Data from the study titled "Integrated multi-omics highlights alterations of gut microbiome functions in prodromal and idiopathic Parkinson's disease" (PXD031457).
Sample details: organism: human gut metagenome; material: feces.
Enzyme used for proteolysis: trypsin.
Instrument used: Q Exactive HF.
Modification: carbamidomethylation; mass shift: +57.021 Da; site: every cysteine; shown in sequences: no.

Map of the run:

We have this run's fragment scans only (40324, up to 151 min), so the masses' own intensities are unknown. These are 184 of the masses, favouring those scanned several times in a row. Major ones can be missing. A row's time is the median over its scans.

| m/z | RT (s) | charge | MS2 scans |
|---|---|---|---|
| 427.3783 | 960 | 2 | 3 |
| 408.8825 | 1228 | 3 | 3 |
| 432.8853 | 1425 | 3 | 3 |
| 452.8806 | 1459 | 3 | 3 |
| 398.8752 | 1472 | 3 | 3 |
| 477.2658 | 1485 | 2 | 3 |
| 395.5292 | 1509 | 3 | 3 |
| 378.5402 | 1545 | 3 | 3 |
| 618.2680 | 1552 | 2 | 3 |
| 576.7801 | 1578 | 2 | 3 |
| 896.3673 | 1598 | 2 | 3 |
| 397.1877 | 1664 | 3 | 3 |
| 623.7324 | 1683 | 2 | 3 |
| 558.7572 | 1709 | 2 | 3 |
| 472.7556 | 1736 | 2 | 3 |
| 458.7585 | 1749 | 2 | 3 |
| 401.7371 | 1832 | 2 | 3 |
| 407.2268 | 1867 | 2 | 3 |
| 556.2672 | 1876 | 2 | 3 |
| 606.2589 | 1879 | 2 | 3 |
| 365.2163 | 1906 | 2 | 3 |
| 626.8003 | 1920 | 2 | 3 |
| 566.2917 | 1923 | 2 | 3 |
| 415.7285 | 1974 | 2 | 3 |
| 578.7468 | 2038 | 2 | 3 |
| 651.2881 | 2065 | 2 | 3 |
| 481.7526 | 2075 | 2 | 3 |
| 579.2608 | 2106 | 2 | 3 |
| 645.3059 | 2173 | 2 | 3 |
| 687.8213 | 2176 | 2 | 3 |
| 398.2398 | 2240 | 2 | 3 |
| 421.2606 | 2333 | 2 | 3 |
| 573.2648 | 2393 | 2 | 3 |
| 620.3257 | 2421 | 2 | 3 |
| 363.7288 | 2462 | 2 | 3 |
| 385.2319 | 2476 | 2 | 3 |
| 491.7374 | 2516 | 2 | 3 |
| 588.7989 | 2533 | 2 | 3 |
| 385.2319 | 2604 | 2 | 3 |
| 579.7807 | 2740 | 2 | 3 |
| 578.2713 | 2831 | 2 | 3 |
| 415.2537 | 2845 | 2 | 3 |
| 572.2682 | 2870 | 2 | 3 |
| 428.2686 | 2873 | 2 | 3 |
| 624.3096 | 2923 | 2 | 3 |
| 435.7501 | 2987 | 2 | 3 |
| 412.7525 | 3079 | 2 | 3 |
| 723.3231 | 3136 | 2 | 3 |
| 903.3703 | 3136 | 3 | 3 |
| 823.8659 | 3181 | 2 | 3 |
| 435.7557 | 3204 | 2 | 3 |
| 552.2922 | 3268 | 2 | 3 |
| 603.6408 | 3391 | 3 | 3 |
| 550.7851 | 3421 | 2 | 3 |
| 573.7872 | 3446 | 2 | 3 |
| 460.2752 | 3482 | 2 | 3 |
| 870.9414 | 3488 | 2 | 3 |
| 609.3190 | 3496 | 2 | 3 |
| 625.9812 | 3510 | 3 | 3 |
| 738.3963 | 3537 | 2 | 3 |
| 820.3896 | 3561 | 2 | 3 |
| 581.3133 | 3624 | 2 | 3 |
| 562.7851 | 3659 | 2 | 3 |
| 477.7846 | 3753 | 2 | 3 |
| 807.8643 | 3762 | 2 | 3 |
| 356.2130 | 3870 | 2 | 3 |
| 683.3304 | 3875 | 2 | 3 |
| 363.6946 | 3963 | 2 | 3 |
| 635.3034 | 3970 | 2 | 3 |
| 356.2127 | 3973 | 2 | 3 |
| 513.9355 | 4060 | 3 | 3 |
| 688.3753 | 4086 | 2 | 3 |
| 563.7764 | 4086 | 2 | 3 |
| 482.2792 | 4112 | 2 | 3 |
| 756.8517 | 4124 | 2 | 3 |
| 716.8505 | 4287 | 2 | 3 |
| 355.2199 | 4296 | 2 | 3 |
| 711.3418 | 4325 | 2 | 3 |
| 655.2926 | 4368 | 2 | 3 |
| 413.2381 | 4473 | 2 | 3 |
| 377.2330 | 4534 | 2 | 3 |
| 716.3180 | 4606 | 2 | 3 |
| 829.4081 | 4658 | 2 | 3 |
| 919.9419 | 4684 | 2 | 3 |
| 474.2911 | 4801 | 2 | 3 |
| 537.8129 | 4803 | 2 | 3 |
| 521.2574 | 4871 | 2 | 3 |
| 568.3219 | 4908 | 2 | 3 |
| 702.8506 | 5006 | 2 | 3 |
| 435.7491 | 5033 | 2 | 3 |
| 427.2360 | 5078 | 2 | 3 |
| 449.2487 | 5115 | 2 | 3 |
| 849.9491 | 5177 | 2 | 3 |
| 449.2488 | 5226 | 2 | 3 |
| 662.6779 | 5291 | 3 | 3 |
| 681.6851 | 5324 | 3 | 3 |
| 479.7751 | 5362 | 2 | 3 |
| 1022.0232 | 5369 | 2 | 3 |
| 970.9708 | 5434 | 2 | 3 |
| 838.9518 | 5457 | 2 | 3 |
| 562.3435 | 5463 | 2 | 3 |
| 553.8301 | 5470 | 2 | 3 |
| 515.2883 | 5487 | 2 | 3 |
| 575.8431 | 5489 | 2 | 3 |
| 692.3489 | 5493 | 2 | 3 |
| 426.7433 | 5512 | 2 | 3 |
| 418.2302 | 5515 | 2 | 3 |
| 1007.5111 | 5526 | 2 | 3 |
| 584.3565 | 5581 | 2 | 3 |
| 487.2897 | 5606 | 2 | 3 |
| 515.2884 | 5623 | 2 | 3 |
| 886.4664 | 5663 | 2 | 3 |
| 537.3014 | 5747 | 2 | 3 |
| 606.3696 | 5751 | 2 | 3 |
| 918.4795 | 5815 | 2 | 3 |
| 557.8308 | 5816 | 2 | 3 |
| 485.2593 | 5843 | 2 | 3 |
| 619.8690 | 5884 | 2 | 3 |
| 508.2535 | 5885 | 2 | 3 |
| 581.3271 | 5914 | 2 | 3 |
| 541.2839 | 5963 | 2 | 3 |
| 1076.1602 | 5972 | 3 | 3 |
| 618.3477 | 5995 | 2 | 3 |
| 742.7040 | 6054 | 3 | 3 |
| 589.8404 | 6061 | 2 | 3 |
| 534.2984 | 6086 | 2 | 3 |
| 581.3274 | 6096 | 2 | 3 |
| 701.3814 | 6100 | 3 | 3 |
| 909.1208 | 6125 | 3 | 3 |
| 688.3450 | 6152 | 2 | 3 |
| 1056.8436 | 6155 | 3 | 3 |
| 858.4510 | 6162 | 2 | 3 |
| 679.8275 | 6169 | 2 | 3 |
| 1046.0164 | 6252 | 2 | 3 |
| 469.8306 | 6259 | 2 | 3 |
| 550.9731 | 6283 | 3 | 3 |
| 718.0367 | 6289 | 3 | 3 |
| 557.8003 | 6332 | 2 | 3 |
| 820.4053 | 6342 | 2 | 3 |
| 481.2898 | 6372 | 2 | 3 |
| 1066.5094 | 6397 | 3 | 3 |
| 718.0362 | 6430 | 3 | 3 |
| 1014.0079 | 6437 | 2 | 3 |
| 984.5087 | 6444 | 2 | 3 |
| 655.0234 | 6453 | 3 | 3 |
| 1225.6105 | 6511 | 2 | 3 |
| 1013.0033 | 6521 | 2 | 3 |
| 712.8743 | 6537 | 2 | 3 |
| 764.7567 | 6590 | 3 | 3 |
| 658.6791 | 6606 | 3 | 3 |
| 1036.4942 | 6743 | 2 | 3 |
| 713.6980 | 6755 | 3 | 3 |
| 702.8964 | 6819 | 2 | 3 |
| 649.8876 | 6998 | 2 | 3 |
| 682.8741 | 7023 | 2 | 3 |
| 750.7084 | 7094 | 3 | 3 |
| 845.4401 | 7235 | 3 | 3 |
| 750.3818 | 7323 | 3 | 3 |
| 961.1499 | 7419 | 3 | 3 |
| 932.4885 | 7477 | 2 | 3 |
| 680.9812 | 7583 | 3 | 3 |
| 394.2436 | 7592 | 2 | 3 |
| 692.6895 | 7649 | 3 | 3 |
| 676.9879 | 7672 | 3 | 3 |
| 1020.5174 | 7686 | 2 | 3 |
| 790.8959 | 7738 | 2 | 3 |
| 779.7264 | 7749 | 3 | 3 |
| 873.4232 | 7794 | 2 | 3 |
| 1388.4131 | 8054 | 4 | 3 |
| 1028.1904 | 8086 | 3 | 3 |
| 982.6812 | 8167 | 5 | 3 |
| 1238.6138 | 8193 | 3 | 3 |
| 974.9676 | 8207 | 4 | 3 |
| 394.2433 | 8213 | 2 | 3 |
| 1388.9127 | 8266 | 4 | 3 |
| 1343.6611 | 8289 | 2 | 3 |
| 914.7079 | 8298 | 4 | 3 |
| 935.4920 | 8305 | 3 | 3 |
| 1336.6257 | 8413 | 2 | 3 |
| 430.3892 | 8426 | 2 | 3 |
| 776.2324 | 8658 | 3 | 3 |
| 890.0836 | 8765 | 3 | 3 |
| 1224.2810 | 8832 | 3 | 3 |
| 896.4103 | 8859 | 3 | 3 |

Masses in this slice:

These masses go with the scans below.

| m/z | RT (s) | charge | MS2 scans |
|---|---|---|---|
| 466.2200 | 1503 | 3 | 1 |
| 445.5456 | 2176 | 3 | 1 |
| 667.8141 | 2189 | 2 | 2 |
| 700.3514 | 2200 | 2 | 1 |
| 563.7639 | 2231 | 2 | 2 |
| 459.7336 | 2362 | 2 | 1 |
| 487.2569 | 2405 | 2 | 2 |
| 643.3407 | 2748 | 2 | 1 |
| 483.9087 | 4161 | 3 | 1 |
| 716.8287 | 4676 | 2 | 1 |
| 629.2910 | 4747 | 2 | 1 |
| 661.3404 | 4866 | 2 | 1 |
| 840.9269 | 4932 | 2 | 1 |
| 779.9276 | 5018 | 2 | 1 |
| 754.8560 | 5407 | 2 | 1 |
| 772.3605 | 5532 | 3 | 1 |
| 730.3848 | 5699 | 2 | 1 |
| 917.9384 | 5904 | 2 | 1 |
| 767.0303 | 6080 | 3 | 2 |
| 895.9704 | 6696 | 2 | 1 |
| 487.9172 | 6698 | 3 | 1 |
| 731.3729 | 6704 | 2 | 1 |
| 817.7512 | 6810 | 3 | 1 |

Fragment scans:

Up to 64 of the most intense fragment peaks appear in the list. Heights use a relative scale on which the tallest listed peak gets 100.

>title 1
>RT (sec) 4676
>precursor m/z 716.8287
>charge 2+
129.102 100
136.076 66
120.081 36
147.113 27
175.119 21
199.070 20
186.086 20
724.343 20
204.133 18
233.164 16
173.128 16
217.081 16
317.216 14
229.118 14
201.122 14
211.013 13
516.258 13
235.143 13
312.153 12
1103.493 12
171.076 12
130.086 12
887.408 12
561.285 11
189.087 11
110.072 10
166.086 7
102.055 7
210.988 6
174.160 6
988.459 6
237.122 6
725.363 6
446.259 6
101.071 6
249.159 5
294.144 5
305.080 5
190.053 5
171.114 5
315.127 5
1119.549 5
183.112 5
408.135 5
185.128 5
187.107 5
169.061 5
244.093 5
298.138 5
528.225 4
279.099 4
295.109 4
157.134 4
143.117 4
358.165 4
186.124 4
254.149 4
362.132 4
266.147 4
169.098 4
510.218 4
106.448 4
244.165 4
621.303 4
Peptide call: ESLDTYYDELGK
Est. probability: 99%
Labelled peaks: y1 = 147.113, y2 = 204.133, y3 = 317.216, y4 = 446.259, y5 = 561.285, y6 = 724.343, y7 = 887.408, y8 = 988.459, y9 = 1103.493, b2 = 217.081, y1-H2O = 129.102, y1-NH3 = 130.086, y2-H2O = 186.124, y2-NH3 = 187.107, b2-H2O = 199.070, b3-H2O = 312.153, b5-H2O = 528.225, a1 = 102.055, a2 = 189.087, int(DEL) = 358.165, int(YDE) = 408.135, immonium Y = 136.076

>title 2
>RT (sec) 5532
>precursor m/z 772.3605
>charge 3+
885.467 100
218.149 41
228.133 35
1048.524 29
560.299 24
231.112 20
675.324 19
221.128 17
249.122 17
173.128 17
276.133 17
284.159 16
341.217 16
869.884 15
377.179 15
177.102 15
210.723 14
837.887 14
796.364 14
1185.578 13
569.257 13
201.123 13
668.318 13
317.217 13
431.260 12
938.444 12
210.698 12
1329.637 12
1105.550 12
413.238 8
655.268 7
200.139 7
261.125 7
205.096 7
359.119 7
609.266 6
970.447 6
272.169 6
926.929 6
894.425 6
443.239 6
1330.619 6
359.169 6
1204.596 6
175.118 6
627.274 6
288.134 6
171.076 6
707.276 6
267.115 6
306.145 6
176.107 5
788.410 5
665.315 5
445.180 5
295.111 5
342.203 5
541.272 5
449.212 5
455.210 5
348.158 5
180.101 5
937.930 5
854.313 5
Peptide call: AGFTSIM[Oxidation]FDGSHYPIDENVAK
Est. probability: 99%
Labelled peaks: y2 = 218.149, y3 = 317.217, y4 = 431.260, y5 = 560.299, y6 = 675.324, y7 = 788.410, y8 = 885.467, y8(2+) = 443.239, y9 = 1048.524, y10 = 1185.578, y12 = 1329.637, y12(2+) = 665.315, y14(2+) = 796.364, y15(2+) = 869.884, b3 = 276.133, b4 = 377.179, y2-H2O = 200.139, y2-NH3 = 201.123, y15-CH4SO(2+) = 837.887, b4-H2O = 359.169, int(GF-CO) = 177.102, int(GF) = 205.096, int(FT-CO) = 221.128, int(FT-H2O) = 231.112, int(FT) = 249.122, int(IM[Oxidation]) = 261.125, int(M[Oxidation]F-CO) = 267.115, int(GFT-H2O) = 288.134, int(M[Oxidation]F) = 295.111, int(GFT) = 306.145, int(SIM[Oxidation]) = 348.158, int(DEN) = 359.119, int(GSHY) = 445.180, int(PIDE) = 455.210, int(PIDEN) = 569.257, int(PIDENV) = 668.318, y12 isotope = 1330.619

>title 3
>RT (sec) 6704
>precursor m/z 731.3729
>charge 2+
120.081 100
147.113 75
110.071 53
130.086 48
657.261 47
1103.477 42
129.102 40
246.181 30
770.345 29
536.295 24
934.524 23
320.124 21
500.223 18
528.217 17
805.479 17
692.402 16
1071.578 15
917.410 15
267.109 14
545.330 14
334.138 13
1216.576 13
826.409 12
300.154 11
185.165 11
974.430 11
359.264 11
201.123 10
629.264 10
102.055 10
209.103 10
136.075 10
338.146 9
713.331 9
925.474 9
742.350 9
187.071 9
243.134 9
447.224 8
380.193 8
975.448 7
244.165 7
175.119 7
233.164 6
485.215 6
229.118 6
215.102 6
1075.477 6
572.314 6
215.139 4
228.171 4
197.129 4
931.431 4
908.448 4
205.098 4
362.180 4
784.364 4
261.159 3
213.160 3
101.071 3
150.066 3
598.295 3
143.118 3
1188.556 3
Peptide call: GDFAHEIFGELVK
Est. probability: 99%
Labelled peaks: y1 = 147.113, y2 = 246.181, y3 = 359.264, y5 = 545.330, y6 = 692.402, y7 = 805.479, y8 = 934.524, y9 = 1071.578, y9(2+) = 536.295, b3 = 320.124, b5 = 528.217, b6 = 657.261, b7 = 770.345, b8 = 917.410, b9 = 974.430, b10 = 1103.477, y1-H2O = 129.102, y1-NH3 = 130.086, y2-H2O = 228.171, a5 = 500.223, a6 = 629.264, a7 = 742.350, a10 = 1075.477, int(LV-CO) = 185.165, int(GE) = 187.071, int(FG) = 205.098, int(AH) = 209.103, int(LV) = 213.160, int(EI-CO) = 215.139, int(IF-CO) = 233.164, int(EI) = 243.134, int(IF) = 261.159, int(HE) = 267.109, int(GEL) = 300.154, int(DFA) = 334.138, int(AHE) = 338.146, int(HEI-H2O) = 362.180, int(HEI) = 380.193, int(EIFG) = 447.224, int(FAHE) = 485.215, immonium E = 102.055, immonium H = 110.071, immonium F = 120.081, b9 isotope = 975.448

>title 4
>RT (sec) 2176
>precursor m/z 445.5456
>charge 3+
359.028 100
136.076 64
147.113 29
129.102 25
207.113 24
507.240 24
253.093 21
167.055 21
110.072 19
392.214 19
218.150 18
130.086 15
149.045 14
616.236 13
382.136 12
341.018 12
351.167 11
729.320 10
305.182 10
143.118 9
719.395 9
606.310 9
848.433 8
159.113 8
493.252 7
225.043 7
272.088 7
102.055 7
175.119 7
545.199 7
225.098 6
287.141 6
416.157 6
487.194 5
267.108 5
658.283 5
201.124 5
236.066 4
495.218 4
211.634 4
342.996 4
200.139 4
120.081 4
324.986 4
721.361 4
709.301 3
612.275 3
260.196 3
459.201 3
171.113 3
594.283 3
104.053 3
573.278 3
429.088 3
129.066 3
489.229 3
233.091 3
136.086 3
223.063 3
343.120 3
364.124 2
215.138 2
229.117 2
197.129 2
Peptide call: AYDHELVDSSAK
Est. probability: 99%
Labelled peaks: y1 = 147.113, y2 = 218.150, y3 = 305.182, y4 = 392.214, y5 = 507.240, y6 = 606.310, y7 = 719.395, y8 = 848.433, y9(2+) = 493.252, b4 = 487.194, b5 = 616.236, b6 = 729.320, y1-H2O = 129.102, y1-NH3 = 130.086, y2-H2O = 200.139, y2-NH3 = 201.124, y5-H2O = 489.229, a2 = 207.113, a4 = 459.201, int(DH-CO) = 225.098, int(DH) = 253.093, int(HE) = 267.108, int(DHE-H2O) = 364.124, int(DHE) = 382.136, int(YDH) = 416.157, int(DHEL) = 495.218, int(YDHE) = 545.199, immonium E = 102.055, immonium H = 110.072, immonium Y = 136.076

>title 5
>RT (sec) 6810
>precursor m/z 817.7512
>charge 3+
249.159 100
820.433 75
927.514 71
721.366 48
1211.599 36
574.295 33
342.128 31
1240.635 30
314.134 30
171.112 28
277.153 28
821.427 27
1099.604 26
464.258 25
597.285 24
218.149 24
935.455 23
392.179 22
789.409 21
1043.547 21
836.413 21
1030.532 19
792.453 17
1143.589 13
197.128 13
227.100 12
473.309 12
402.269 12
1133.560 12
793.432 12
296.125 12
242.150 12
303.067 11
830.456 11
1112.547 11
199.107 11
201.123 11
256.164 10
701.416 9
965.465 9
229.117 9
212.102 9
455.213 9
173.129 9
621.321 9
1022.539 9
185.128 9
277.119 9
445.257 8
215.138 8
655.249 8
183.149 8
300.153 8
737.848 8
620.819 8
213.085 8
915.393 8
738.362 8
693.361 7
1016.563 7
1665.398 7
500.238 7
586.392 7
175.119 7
Peptide call: YLDPPLHEFVPTDPEDIAALAK
Est. probability: 99%
Labelled peaks: y2 = 218.149, y4 = 402.269, y5 = 473.309, y6 = 586.392, y7 = 701.416, y8 = 830.456, y9 = 927.514, y9(2+) = 464.258, y11 = 1143.589, y12 = 1240.635, y12(2+) = 620.819, y19(2+) = 1030.532, b2 = 277.153, b3 = 392.179, b8 = 965.465, b9 = 1112.547, b10 = 1211.599, y2-NH3 = 201.123, a2 = 249.159, int(PT-CO) = 171.112, int(IA) = 185.128, int(VP) = 197.128, int(PT) = 199.107, int(DP) = 213.085, int(PE) = 227.100, int(LD) = 229.117, int(IAA) = 256.164, int(EF) = 277.119, int(PTD-H2O) = 296.125, int(DIA) = 300.153, int(PTD) = 314.134, int(DPE) = 342.128, int(PPLH) = 445.257, int(PEDI) = 455.213, int(PPLHE) = 574.295, int(PEDIAA) = 597.285, int(PTDPED) = 655.249, int(PPLHEF) = 721.366, y12(2+) isotope = 621.321

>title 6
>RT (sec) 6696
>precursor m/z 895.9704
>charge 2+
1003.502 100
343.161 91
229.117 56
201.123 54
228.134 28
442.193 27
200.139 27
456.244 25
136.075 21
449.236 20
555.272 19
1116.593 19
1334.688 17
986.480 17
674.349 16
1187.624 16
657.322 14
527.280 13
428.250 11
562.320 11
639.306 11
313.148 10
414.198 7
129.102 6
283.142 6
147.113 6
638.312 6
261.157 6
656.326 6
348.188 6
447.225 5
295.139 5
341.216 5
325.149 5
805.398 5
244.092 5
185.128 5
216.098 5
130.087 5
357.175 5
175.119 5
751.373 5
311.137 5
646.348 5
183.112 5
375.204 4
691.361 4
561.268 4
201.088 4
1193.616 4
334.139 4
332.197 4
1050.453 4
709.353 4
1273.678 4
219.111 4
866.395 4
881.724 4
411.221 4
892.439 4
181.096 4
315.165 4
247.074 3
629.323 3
Peptide call: DLNIFAIPTNELTSNK selected as M+1
Est. probability: 99%
Labelled peaks: y1 = 147.113, y2 = 261.157, y3 = 348.188, y4 = 449.236, y5 = 562.320, y6 = 691.361, y7 = 805.398, y9 = 1003.502, y10 = 1116.593, y11 = 1187.624, y12 = 1334.688, b2 = 229.117, b3 = 343.161, b4 = 456.244, b6 = 674.349, y1-H2O = 129.102, y1-NH3 = 130.087, y9-NH3 = 986.480, b3-H2O = 325.149, b6-NH3 = 657.322, a2 = 201.123, a3 = 315.165, a4 = 428.250, a6 = 646.348, int(AI) = 185.128, int(LN-CO) = 200.139, int(TN) = 216.098, int(FA) = 219.111, int(LN) = 228.134, int(NE) = 244.092, int(PTN-H2O) = 295.139, int(PTN) = 313.148, int(IFA) = 332.197, int(LNI) = 341.216, int(NEL) = 357.175, int(NIF) = 375.204, int(PTNE) = 442.193, int(PTNEL) = 555.272, int(PTNELT) = 656.326

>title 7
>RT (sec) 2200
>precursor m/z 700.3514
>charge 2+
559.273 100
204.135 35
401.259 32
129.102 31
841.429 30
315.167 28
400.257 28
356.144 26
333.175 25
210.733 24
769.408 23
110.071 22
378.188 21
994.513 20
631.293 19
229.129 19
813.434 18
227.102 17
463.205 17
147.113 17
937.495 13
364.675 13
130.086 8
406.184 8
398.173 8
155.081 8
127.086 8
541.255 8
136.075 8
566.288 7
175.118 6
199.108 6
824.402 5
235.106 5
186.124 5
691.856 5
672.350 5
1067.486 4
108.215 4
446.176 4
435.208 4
Peptide call: GPNHGPAPIPEEGK
Est. probability: 99%
Labelled peaks: y1 = 147.113, y2 = 204.135, y3 = 333.175, y5 = 559.273, y6 = 672.350, y7 = 769.408, y9 = 937.495, y10 = 994.513, y11(2+) = 566.288, b2 = 155.081, b4 = 406.184, b5 = 463.205, b7 = 631.293, b8(2+) = 364.675, b9 = 841.429, y1-H2O = 129.102, y1-NH3 = 130.086, y2-H2O = 186.124, y3-H2O = 315.167, y5-H2O = 541.255, b5-NH3 = 446.176, b9-NH3 = 824.402, a2 = 127.086, a4 = 378.188, a5 = 435.208, a9 = 813.434, int(PE-CO) = 199.108, int(PE) = 227.102, int(PEE) = 356.144, immonium H = 110.071

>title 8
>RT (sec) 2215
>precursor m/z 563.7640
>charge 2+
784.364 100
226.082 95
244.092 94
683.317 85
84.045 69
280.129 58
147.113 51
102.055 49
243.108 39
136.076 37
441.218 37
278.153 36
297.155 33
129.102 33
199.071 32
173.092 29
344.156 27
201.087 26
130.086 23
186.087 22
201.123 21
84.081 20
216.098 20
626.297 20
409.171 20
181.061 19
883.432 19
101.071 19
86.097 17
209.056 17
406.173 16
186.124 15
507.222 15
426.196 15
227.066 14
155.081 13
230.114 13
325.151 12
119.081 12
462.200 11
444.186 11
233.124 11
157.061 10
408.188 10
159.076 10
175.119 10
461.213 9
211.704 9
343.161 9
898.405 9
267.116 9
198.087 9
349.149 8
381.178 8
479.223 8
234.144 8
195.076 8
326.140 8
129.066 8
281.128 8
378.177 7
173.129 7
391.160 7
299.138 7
Peptide call: ENVTGGQYMK
Est. probability: 99%
Labelled peaks: y1 = 147.113, y2 = 278.153, y3 = 441.218, y5 = 626.297, y6 = 683.317, y7 = 784.364, y8 = 883.432, b2 = 244.092, b3 = 343.161, y1-H2O = 129.102, y1-NH3 = 130.086, b2-H2O = 226.082, b2-NH3 = 227.066, b3-H2O = 325.151, b4-H2O = 426.196, a1 = 102.055, a2 = 216.098, int(TG) = 159.076, int(VT-CO) = 173.129, int(GQ) = 186.087, int(VT) = 201.123, int(GGQ) = 243.108, int(TGGQ) = 344.156, int(GQY) = 349.149, int(GGQY) = 406.173, immonium E-H2O = 84.045, immonium K-NH3 = 84.081, immonium Q = 101.071, immonium Y = 136.076

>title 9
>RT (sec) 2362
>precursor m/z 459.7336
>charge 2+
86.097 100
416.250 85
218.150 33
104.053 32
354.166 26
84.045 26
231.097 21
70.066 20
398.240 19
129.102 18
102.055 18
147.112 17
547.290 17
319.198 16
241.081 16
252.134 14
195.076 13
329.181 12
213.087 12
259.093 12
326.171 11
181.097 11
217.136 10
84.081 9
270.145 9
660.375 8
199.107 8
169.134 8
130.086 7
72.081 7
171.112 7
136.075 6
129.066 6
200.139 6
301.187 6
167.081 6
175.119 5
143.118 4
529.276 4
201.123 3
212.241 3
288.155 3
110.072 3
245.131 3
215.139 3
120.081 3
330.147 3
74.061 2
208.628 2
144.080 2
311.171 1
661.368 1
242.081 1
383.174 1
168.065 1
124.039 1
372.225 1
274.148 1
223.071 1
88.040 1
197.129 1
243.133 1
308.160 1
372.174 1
Peptide call: EELMPTAK
Est. probability: 99%
Labelled peaks: y1 = 147.112, y2 = 218.150, y3 = 319.198, y4 = 416.250, y4(2+) = 208.628, y5 = 547.290, y5(2+) = 274.148, y6 = 660.375, b2 = 259.093, b3 = 372.174, y1-H2O = 129.102, y1-NH3 = 130.086, y2-H2O = 200.139, y2-NH3 = 201.123, y3-H2O = 301.187, y4-H2O = 398.240, y5-H2O = 529.276, b2-H2O = 241.081, b3-H2O = 354.166, a1 = 102.055, a2 = 231.097, int(PT-CO) = 171.112, int(PT-H2O) = 181.097, int(PT) = 199.107, int(EL-CO) = 215.139, int(LM-CO) = 217.136, int(EL) = 243.133, int(LM) = 245.131, int(PTA-H2O) = 252.134, int(PTA) = 270.145, int(MPT) = 330.147, immonium P = 70.066, immonium T = 74.061, immonium E-H2O = 84.045, immonium K-NH3 = 84.081, immonium L/I = 86.097, immonium M = 104.053, b2-H2O isotope = 242.081, y6 isotope = 661.368

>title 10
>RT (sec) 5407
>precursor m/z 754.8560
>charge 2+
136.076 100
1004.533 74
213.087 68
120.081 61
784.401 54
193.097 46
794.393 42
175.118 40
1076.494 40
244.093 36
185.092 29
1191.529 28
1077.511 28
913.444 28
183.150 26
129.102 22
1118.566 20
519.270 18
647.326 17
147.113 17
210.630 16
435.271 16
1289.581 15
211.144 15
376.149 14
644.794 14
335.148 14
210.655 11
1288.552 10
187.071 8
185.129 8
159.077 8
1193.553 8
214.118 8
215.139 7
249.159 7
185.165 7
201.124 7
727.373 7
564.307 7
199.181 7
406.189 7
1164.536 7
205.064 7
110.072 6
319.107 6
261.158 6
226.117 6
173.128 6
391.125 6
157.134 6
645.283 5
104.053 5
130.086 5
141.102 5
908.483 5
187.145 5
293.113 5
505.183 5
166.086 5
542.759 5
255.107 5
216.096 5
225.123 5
Peptide call: DAGM[Oxidation]NPIFQLACR
Est. probability: 99%
Labelled peaks: y1 = 175.118, y2 = 335.148, y3 = 406.189, y4 = 519.270, y5 = 647.326, y6 = 794.393, y8 = 1004.533, y9 = 1118.566, b2 = 187.071, b3 = 244.093, b4 = 391.125, a2 = 159.077, a3 = 216.096, int(GM[Oxidation]N) = 319.107, immonium M = 104.053, immonium F = 120.081

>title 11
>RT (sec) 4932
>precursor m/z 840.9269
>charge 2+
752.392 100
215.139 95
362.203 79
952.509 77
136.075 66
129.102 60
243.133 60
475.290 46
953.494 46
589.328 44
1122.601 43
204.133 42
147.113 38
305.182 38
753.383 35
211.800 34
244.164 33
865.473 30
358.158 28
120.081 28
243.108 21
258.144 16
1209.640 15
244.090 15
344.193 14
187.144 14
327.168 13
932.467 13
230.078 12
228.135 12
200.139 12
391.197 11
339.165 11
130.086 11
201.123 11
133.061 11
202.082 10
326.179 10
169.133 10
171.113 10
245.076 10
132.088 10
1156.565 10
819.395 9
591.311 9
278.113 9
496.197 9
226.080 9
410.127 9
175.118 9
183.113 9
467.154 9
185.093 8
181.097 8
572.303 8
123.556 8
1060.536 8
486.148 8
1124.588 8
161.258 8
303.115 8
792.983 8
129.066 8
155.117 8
Peptide call: IEDNSGLSIYNLGTGK
Est. probability: 99%
Labelled peaks: y1 = 147.113, y2 = 204.133, y3 = 305.182, y4 = 362.203, y5 = 475.290, y6 = 589.328, y7 = 752.392, y8 = 865.473, y9 = 952.509, y11 = 1122.601, y12 = 1209.640, b2 = 243.133, b3 = 358.158, y1-H2O = 129.102, y1-NH3 = 130.086, y4-H2O = 344.193, y6-NH3 = 572.303, a2 = 215.139, int(GL) = 171.113, int(LS-H2O) = 183.113, int(NL-CO) = 200.139, int(LS) = 201.123, int(NS) = 202.082, int(NL) = 228.135, int(DN) = 230.078, int(ED) = 245.076, int(SGL) = 258.144, int(YN) = 278.113, int(IYN) = 391.197, immonium Y = 136.075, y7 isotope = 753.383

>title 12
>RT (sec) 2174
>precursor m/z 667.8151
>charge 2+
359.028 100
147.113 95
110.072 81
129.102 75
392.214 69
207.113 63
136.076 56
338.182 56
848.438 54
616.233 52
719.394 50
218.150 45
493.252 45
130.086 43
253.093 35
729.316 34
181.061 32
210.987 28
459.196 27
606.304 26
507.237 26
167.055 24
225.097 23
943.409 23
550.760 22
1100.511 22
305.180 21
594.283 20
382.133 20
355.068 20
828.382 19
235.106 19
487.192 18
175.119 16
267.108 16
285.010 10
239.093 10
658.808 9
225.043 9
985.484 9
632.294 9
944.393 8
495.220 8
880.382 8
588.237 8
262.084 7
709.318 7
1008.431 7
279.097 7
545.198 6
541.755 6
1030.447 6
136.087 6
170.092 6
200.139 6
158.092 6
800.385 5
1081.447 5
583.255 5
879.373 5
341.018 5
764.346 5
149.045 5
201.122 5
The same neutral mass as scan 4, at another charge and at about the same time. Recurring here: that scan's y2, y3, y4, y5, y6, y7, y8 and y9(2+).
Peptide call: AYDHELVDSSAK
Est. probability: 99%
Labelled peaks: y1 = 147.113, y2 = 218.150, y3 = 305.180, y4 = 392.214, y5 = 507.237, y6 = 606.304, y7 = 719.394, y8 = 848.438, y9 = 985.484, y9(2+) = 493.252, y10 = 1100.511, y10(2+) = 550.760, y11(2+) = 632.294, b2 = 235.106, b4 = 487.192, b5 = 616.233, b6 = 729.316, b7 = 828.382, b8 = 943.409, b9 = 1030.447, y1-H2O = 129.102, y1-NH3 = 130.086, y2-H2O = 200.139, y2-NH3 = 201.122, y10-H2O(2+) = 541.755, a2 = 207.113, a4 = 459.196, a5 = 588.237, a7 = 800.385, parent-H2O(2+) = 658.808, int(DH-CO) = 225.097, int(DH) = 253.093, int(HE) = 267.108, int(YD) = 279.097, int(DHE) = 382.133, int(DHEL) = 495.220, int(YDHE) = 545.198, immonium H = 110.072, immonium Y = 136.076

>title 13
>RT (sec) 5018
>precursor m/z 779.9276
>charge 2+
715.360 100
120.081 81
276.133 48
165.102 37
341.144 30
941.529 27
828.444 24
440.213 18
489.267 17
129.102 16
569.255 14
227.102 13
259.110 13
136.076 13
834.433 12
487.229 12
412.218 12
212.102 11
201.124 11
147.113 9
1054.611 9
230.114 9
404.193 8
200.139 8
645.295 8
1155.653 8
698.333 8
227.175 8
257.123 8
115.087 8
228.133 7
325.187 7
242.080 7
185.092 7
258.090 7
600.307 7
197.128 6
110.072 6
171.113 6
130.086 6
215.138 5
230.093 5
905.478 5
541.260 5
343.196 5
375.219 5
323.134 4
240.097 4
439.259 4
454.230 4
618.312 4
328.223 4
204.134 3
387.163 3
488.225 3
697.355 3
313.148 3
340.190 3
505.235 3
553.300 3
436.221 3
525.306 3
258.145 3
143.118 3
Peptide call: FQQTILLPENVEK
Est. probability: 99%
Labelled peaks: y1 = 147.113, y3 = 375.219, y4 = 489.267, y6 = 715.360, y7 = 828.444, y9 = 1054.611, y10 = 1155.653, b2 = 276.133, b3 = 404.193, b4 = 505.235, b5 = 618.312, b8 = 941.529, y1-H2O = 129.102, y1-NH3 = 130.086, y2-H2O = 258.145, y6-H2O = 697.355, y6-NH3 = 698.333, b2-NH3 = 259.110, b3-NH3 = 387.163, b4-H2O = 487.229, b4-NH3 = 488.225, b5-H2O = 600.307, int(TI-H2O) = 197.128, int(QT-H2O) = 212.102, int(TI) = 215.138, int(PE) = 227.102, int(IL) = 227.175, int(QT) = 230.114, int(QQ) = 257.123, int(PEN-H2O) = 323.134, int(QTI-H2O) = 325.187, int(TIL) = 328.223, int(LPE) = 340.190, int(PEN) = 341.144, int(QTI) = 343.196, int(PENV) = 440.213, int(LPEN) = 454.230, int(PENVE) = 569.255, immonium F = 120.081

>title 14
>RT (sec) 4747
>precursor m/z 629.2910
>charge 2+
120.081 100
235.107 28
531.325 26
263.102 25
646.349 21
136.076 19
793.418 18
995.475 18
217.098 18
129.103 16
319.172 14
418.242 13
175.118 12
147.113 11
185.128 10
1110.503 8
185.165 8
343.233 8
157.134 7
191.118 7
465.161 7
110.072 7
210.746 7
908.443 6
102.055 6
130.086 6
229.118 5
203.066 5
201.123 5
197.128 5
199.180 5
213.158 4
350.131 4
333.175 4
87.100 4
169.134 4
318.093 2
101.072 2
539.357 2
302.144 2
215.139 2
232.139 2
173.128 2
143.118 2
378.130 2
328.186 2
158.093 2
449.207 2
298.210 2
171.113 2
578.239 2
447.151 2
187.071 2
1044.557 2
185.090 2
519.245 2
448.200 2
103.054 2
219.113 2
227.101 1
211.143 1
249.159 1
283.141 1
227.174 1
Peptide call: FDSDFDLVSGR
Est. probability: 99%
Labelled peaks: y1 = 175.118, y2 = 232.139, y3 = 319.172, y4 = 418.242, y5 = 531.325, y6 = 646.349, y7 = 793.418, y8 = 908.443, y9 = 995.475, y10 = 1110.503, b2 = 263.102, b3 = 350.131, b4 = 465.161, y1-NH3 = 158.093, y3-NH3 = 302.144, b4-H2O = 447.151, a2 = 235.107, int(LV-CO) = 185.165, int(DL-CO) = 201.123, int(DS) = 203.066, int(LV) = 213.158, int(DL) = 229.118, int(DSD) = 318.093, int(DLV) = 328.186, int(DFD) = 378.130, immonium F = 120.081

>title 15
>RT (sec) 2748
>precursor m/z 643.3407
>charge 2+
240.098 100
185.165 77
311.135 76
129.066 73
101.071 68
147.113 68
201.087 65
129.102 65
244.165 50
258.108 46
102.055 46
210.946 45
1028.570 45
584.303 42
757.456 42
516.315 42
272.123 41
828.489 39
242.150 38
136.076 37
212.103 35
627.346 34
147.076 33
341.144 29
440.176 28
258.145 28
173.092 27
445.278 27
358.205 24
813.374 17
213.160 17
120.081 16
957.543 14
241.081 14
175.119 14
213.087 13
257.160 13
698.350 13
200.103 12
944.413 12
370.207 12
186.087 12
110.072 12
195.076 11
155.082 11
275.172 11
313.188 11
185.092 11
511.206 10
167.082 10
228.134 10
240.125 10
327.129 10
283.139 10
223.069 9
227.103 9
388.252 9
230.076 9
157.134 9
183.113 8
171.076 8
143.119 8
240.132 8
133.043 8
Peptide call: EQAEAIQAGLQK
Est. probability: 99%
Labelled peaks: y1 = 147.113, y2 = 275.172, y3 = 388.252, y4 = 445.278, y5 = 516.315, y7 = 757.456, y8 = 828.489, y9 = 957.543, y10 = 1028.570, b2 = 258.108, y1-H2O = 129.102, y2-H2O = 257.160, y2-NH3 = 258.145, y6-NH3 = 627.346, b2-H2O = 240.098, b2-NH3 = 241.081, b3-H2O = 311.135, b4-H2O = 440.176, b5-H2O = 511.206, a1 = 102.055, int(AGL) = 242.150, int(AEA) = 272.123, int(AIQ) = 313.188, int(IQAG) = 370.207, immonium Q = 101.071

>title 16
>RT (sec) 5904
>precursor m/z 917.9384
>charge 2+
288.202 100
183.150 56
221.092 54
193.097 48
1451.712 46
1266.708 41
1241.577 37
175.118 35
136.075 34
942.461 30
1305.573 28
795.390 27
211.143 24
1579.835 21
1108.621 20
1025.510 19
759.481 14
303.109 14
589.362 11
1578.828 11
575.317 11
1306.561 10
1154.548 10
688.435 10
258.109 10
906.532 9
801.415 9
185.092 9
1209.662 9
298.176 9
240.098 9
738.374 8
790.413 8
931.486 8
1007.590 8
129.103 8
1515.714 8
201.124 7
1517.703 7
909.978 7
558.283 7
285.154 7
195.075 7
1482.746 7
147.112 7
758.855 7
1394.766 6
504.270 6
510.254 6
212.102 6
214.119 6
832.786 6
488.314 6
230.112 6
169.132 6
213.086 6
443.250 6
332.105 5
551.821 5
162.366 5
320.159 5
Peptide call: GYVPLSEM[Oxidation]FGYATDLR
Est. probability: 99%
Labelled peaks: y1 = 175.118, y2 = 288.202, y4 = 504.270, y5 = 575.317, y6 = 738.374, y7 = 795.390, y8 = 942.461, y11 = 1305.573, y13 = 1515.714, b2 = 221.092, b3 = 320.159, y5-NH3 = 558.283, y9-CH4SO = 1025.510, y10-CH4SO = 1154.548, y11-CH4SO = 1241.577, y13-CH4SO = 1451.712, a2 = 193.097, int(PL-CO) = 183.150, int(LS) = 201.124, int(PL) = 211.143, int(PLS) = 298.176, immonium Y = 136.075, y11 isotope = 1306.561
Probably co-isolated: QEPSQGTTTFAVTSILR/2 at m/z 918.48, with b2 = 258.109, y4 = 488.314, y5 = 589.362, y6 = 688.435, y7 = 759.481, y8 = 906.532, y9 = 1007.590, y10 = 1108.621, y12 = 1266.708, y13 = 1394.766, y15 = 1578.828

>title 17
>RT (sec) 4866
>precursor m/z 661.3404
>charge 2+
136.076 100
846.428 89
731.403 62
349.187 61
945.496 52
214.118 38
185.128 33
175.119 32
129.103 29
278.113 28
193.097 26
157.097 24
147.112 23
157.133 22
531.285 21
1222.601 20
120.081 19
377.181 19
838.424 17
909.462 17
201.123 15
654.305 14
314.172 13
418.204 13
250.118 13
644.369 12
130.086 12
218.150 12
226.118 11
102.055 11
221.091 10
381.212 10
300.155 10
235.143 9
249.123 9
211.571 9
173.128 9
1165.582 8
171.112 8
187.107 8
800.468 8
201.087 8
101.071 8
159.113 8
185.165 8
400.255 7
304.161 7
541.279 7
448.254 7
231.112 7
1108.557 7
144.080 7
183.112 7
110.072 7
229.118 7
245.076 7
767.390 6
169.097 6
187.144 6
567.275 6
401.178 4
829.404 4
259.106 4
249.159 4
Peptide call: VGGYVDSLLNER
Est. probability: 99%
Labelled peaks: y1 = 175.119, y2 = 304.161, y3 = 418.204, y4 = 531.285, y5 = 644.369, y6 = 731.403, y7 = 846.428, y8 = 945.496, y9 = 1108.557, y10 = 1165.582, y11 = 1222.601, b2 = 157.097, b3 = 214.118, b4 = 377.181, y3-NH3 = 401.178, y7-NH3 = 829.404, a2 = 129.103, a4 = 349.187, int(SL-CO) = 173.128, int(SL-H2O) = 183.112, int(GY-CO) = 193.097, int(SL) = 201.123, int(GY) = 221.091, int(GGY) = 278.113, immonium E = 102.055, immonium Y = 136.076

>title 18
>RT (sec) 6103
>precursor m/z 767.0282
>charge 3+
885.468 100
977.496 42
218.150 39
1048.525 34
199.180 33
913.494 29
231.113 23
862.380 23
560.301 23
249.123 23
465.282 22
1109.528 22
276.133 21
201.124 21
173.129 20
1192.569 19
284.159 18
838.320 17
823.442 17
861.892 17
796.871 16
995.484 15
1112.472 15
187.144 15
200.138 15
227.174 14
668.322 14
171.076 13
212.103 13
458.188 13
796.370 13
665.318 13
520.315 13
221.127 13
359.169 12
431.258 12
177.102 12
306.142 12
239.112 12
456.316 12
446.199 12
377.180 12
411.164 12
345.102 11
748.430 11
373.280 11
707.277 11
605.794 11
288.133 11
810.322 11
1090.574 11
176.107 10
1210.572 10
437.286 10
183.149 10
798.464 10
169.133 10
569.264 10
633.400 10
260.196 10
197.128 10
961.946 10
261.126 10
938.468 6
Compared with scan 2, the neutral mass is about 16.00 Da lighter. Recurring here: that scan's b4, y2, y4, y5, y8, y9, y12(2+) and y14(2+). Moved by the same mass, divided by the ion's charge: scan 2's y15(2+) to 861.892.
Peptide call: AGFTSIMFDGSHYPIDENVAK
Est. probability: 99%
Labelled peaks: y2 = 218.150, y4 = 431.258, y5 = 560.301, y8 = 885.468, y9 = 1048.525, y12(2+) = 665.318, y14(2+) = 796.370, y15(2+) = 861.892, y17(2+) = 961.946, b3 = 276.133, b4 = 377.180, y2-H2O = 200.138, y2-NH3 = 201.124, b4-H2O = 359.169, b5-H2O = 446.199, int(GFT-H2O) = 288.133, int(GFT) = 306.142, int(DENV) = 458.188, int(PIDENV) = 668.322, y14(2+) isotope = 796.871, y15(2+) isotope = 862.380

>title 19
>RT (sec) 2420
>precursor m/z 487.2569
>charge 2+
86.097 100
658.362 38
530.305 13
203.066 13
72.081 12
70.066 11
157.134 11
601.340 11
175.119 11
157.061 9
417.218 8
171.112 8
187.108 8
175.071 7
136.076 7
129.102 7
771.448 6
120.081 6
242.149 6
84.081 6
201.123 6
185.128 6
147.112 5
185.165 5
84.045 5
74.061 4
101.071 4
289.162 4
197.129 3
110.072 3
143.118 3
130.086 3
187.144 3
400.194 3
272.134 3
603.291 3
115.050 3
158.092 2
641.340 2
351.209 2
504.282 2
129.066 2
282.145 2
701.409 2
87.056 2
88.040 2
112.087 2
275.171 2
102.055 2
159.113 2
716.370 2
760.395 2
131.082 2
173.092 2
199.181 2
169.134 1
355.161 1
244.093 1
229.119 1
Peptide call: SDLGALQNR
Est. probability: 99%
Labelled peaks: y1 = 175.119, y2 = 289.162, y3 = 417.218, y4 = 530.305, y5 = 601.340, y6 = 658.362, y7 = 771.448, b2 = 203.066, y1-NH3 = 158.092, y2-NH3 = 272.134, y3-NH3 = 400.194, y6-NH3 = 641.340, b4-H2O = 355.161, a2 = 175.071, int(GA) = 129.066, int(LG-CO) = 143.118, int(AL-CO) = 157.134, int(LG) = 171.112, int(AL) = 185.128, int(DL-CO) = 201.123, int(DL) = 229.119, int(LQ) = 242.149, immonium Q-NH3 = 84.045, immonium L/I = 86.097, immonium N = 87.056, immonium D = 88.040, immonium Q = 101.071, immonium R-NH3 = 112.087

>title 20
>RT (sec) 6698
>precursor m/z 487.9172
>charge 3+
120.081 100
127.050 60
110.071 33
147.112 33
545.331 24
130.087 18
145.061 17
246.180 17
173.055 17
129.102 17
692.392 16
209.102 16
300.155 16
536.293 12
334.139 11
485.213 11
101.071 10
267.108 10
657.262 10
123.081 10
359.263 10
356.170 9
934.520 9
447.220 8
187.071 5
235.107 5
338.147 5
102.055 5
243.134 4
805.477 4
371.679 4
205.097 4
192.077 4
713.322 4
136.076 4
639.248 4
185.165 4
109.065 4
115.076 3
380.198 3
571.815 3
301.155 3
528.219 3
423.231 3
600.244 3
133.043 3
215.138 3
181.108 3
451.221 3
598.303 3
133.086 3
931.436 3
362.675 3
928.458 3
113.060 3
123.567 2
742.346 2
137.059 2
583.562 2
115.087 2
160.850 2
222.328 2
The same neutral mass as scan 3, in a different charge state and at about the same time. Recurring here: that scan's y1, y2, y3, y5, y6, y7, y8 and y9(2+).
Peptide call: GDFAHEIFGELVK
Est. probability: 99%
Labelled peaks: y1 = 147.112, y2 = 246.180, y3 = 359.263, y5 = 545.331, y6 = 692.392, y7 = 805.477, y8 = 934.520, y9(2+) = 536.293, y10(2+) = 571.815, b2 = 173.055, b5 = 528.219, b6 = 657.262, y1-H2O = 129.102, y1-NH3 = 130.087, b6-H2O = 639.248, a2 = 145.061, int(AH-CO) = 181.108, int(GE) = 187.071, int(FG) = 205.097, int(AH) = 209.102, int(EI-CO) = 215.138, int(EI) = 243.134, int(HE) = 267.108, int(GEL) = 300.155, int(DFA) = 334.139, int(AHE) = 338.147, int(FAH) = 356.170, int(HEI) = 380.198, int(EIFG) = 447.220, int(FAHE) = 485.213, immonium E = 102.055, immonium H = 110.071, immonium F = 120.081, int(GEL) isotope = 301.155

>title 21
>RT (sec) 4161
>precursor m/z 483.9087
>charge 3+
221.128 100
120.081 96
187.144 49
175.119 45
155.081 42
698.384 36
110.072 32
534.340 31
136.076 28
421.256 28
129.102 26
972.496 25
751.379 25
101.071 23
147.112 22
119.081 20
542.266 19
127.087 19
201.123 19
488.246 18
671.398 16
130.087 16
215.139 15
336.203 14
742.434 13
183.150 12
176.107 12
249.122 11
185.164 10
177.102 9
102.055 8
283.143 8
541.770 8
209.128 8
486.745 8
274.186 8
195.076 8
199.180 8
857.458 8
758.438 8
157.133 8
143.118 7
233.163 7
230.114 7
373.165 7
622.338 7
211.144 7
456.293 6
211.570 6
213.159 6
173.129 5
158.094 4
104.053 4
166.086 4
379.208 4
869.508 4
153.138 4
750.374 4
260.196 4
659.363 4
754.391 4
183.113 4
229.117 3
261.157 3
Peptide call: TFTQDDAHIFVR
Est. probability: 99%
Labelled peaks: y1 = 175.119, y2 = 274.186, y3 = 421.256, y4 = 534.340, y5 = 671.398, y5(2+) = 336.203, y6 = 742.434, y7 = 857.458, y8 = 972.496, y8(2+) = 486.745, b2 = 249.122, y1-NH3 = 158.094, y9-H2O(2+) = 541.770, y9-NH3(2+) = 542.266, a2 = 221.128, int(TQ) = 230.114, int(IF-CO) = 233.163, int(IF) = 261.157, immonium Q = 101.071, immonium H = 110.072, immonium F = 120.081

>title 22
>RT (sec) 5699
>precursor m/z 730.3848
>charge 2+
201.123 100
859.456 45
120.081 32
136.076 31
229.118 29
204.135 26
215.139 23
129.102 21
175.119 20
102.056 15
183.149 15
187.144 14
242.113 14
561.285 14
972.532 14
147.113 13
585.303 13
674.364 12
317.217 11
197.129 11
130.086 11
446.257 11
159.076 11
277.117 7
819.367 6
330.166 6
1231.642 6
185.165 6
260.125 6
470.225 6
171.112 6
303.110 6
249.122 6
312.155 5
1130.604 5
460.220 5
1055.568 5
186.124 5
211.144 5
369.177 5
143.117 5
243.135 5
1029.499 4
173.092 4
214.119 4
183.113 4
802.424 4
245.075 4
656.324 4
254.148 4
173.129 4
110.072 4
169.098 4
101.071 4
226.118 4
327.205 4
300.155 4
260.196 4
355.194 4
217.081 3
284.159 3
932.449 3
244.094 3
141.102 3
Peptide call: DITGTLGQLDEIGK
Est. probability: 99%
Labelled peaks: y1 = 147.113, y2 = 204.135, y3 = 317.217, y4 = 446.257, y5 = 561.285, y6 = 674.364, y7 = 802.424, y8 = 859.456, y9 = 972.532, y11 = 1130.604, y12 = 1231.642, b2 = 229.118, b3 = 330.166, y1-H2O = 129.102, y1-NH3 = 130.086, y2-H2O = 186.124, y10-H2O = 1055.568, b3-H2O = 312.155, b4-H2O = 369.177, b5-H2O = 470.225, a2 = 201.123, int(LG-CO) = 143.117, int(TG) = 159.076, int(LG) = 171.112, int(IT-CO) = 187.144, int(IT-H2O) = 197.129, int(IT) = 215.139, int(DE-CO) = 217.081, int(TGT-H2O) = 242.113, int(EI) = 243.135, int(DE) = 245.075, int(TGT) = 260.125, int(EIG) = 300.155, immonium Q = 101.071, immonium E = 102.056

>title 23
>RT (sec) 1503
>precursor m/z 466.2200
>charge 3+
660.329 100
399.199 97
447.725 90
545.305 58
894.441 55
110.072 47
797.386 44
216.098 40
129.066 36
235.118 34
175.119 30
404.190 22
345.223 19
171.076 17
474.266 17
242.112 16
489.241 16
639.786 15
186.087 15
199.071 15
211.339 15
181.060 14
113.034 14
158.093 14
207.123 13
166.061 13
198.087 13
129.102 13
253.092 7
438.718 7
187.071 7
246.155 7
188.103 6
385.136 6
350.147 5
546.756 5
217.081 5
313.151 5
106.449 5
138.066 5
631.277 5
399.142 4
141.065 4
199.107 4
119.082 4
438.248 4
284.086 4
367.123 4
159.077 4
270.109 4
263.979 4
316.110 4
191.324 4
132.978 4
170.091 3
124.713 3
Peptide call: TNADTPHDAEVAR
Est. probability: 99%
Labelled peaks: y1 = 175.119, y2 = 246.155, y3 = 345.223, y4 = 474.266, y5 = 545.305, y6 = 660.329, y7 = 797.386, y7(2+) = 399.199, y8 = 894.441, y8(2+) = 447.725, b2 = 216.098, y1-NH3 = 158.093, y8-H2O(2+) = 438.718, y9-H2O(2+) = 489.241, y10-H2O(2+) = 546.756, y12-NH3(2+) = 639.786, b2-H2O = 198.087, b2-NH3 = 199.071, b3-NH3 = 270.109, b4-NH3 = 385.136, a2 = 188.103, int(AD-CO) = 159.077, int(NA) = 186.087, int(AD) = 187.071, int(TP) = 199.107, int(PH-CO) = 207.123, int(DT) = 217.081, int(PH) = 235.118, int(HD) = 253.092, int(DAE) = 316.110, int(PHD) = 350.147, immonium H = 110.072

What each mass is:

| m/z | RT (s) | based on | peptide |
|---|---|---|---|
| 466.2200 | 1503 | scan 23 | TNADTPHDAEVAR |
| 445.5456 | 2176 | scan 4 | AYDHELVDSSAK |
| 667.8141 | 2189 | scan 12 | AYDHELVDSSAK |
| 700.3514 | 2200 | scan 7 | GPNHGPAPIPEEGK |
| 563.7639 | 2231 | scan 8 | ENVTGGQYMK |
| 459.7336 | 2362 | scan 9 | EELMPTAK |
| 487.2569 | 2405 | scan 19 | SDLGALQNR |
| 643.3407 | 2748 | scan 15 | EQAEAIQAGLQK |
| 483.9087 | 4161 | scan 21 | TFTQDDAHIFVR |
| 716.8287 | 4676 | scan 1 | ESLDTYYDELGK |
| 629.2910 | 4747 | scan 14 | FDSDFDLVSGR |
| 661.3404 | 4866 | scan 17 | VGGYVDSLLNER |
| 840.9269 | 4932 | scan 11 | IEDNSGLSIYNLGTGK |
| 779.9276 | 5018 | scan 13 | FQQTILLPENVEK |
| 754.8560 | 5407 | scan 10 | DAGM[Oxidation]NPIFQLACR |
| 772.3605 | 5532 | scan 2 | AGFTSIM[Oxidation]FDGSHYPIDENVAK |
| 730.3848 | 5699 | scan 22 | DITGTLGQLDEIGK |
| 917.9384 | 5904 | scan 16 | GYVPLSEM[Oxidation]FGYATDLR |
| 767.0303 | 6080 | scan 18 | AGFTSIMFDGSHYPIDENVAK |
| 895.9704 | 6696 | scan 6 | DLNIFAIPTNELTSNK selected as M+1 |
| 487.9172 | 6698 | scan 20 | GDFAHEIFGELVK |
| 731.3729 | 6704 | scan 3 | GDFAHEIFGELVK |
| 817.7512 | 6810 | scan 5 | YLDPPLHEFVPTDPEDIAALAK |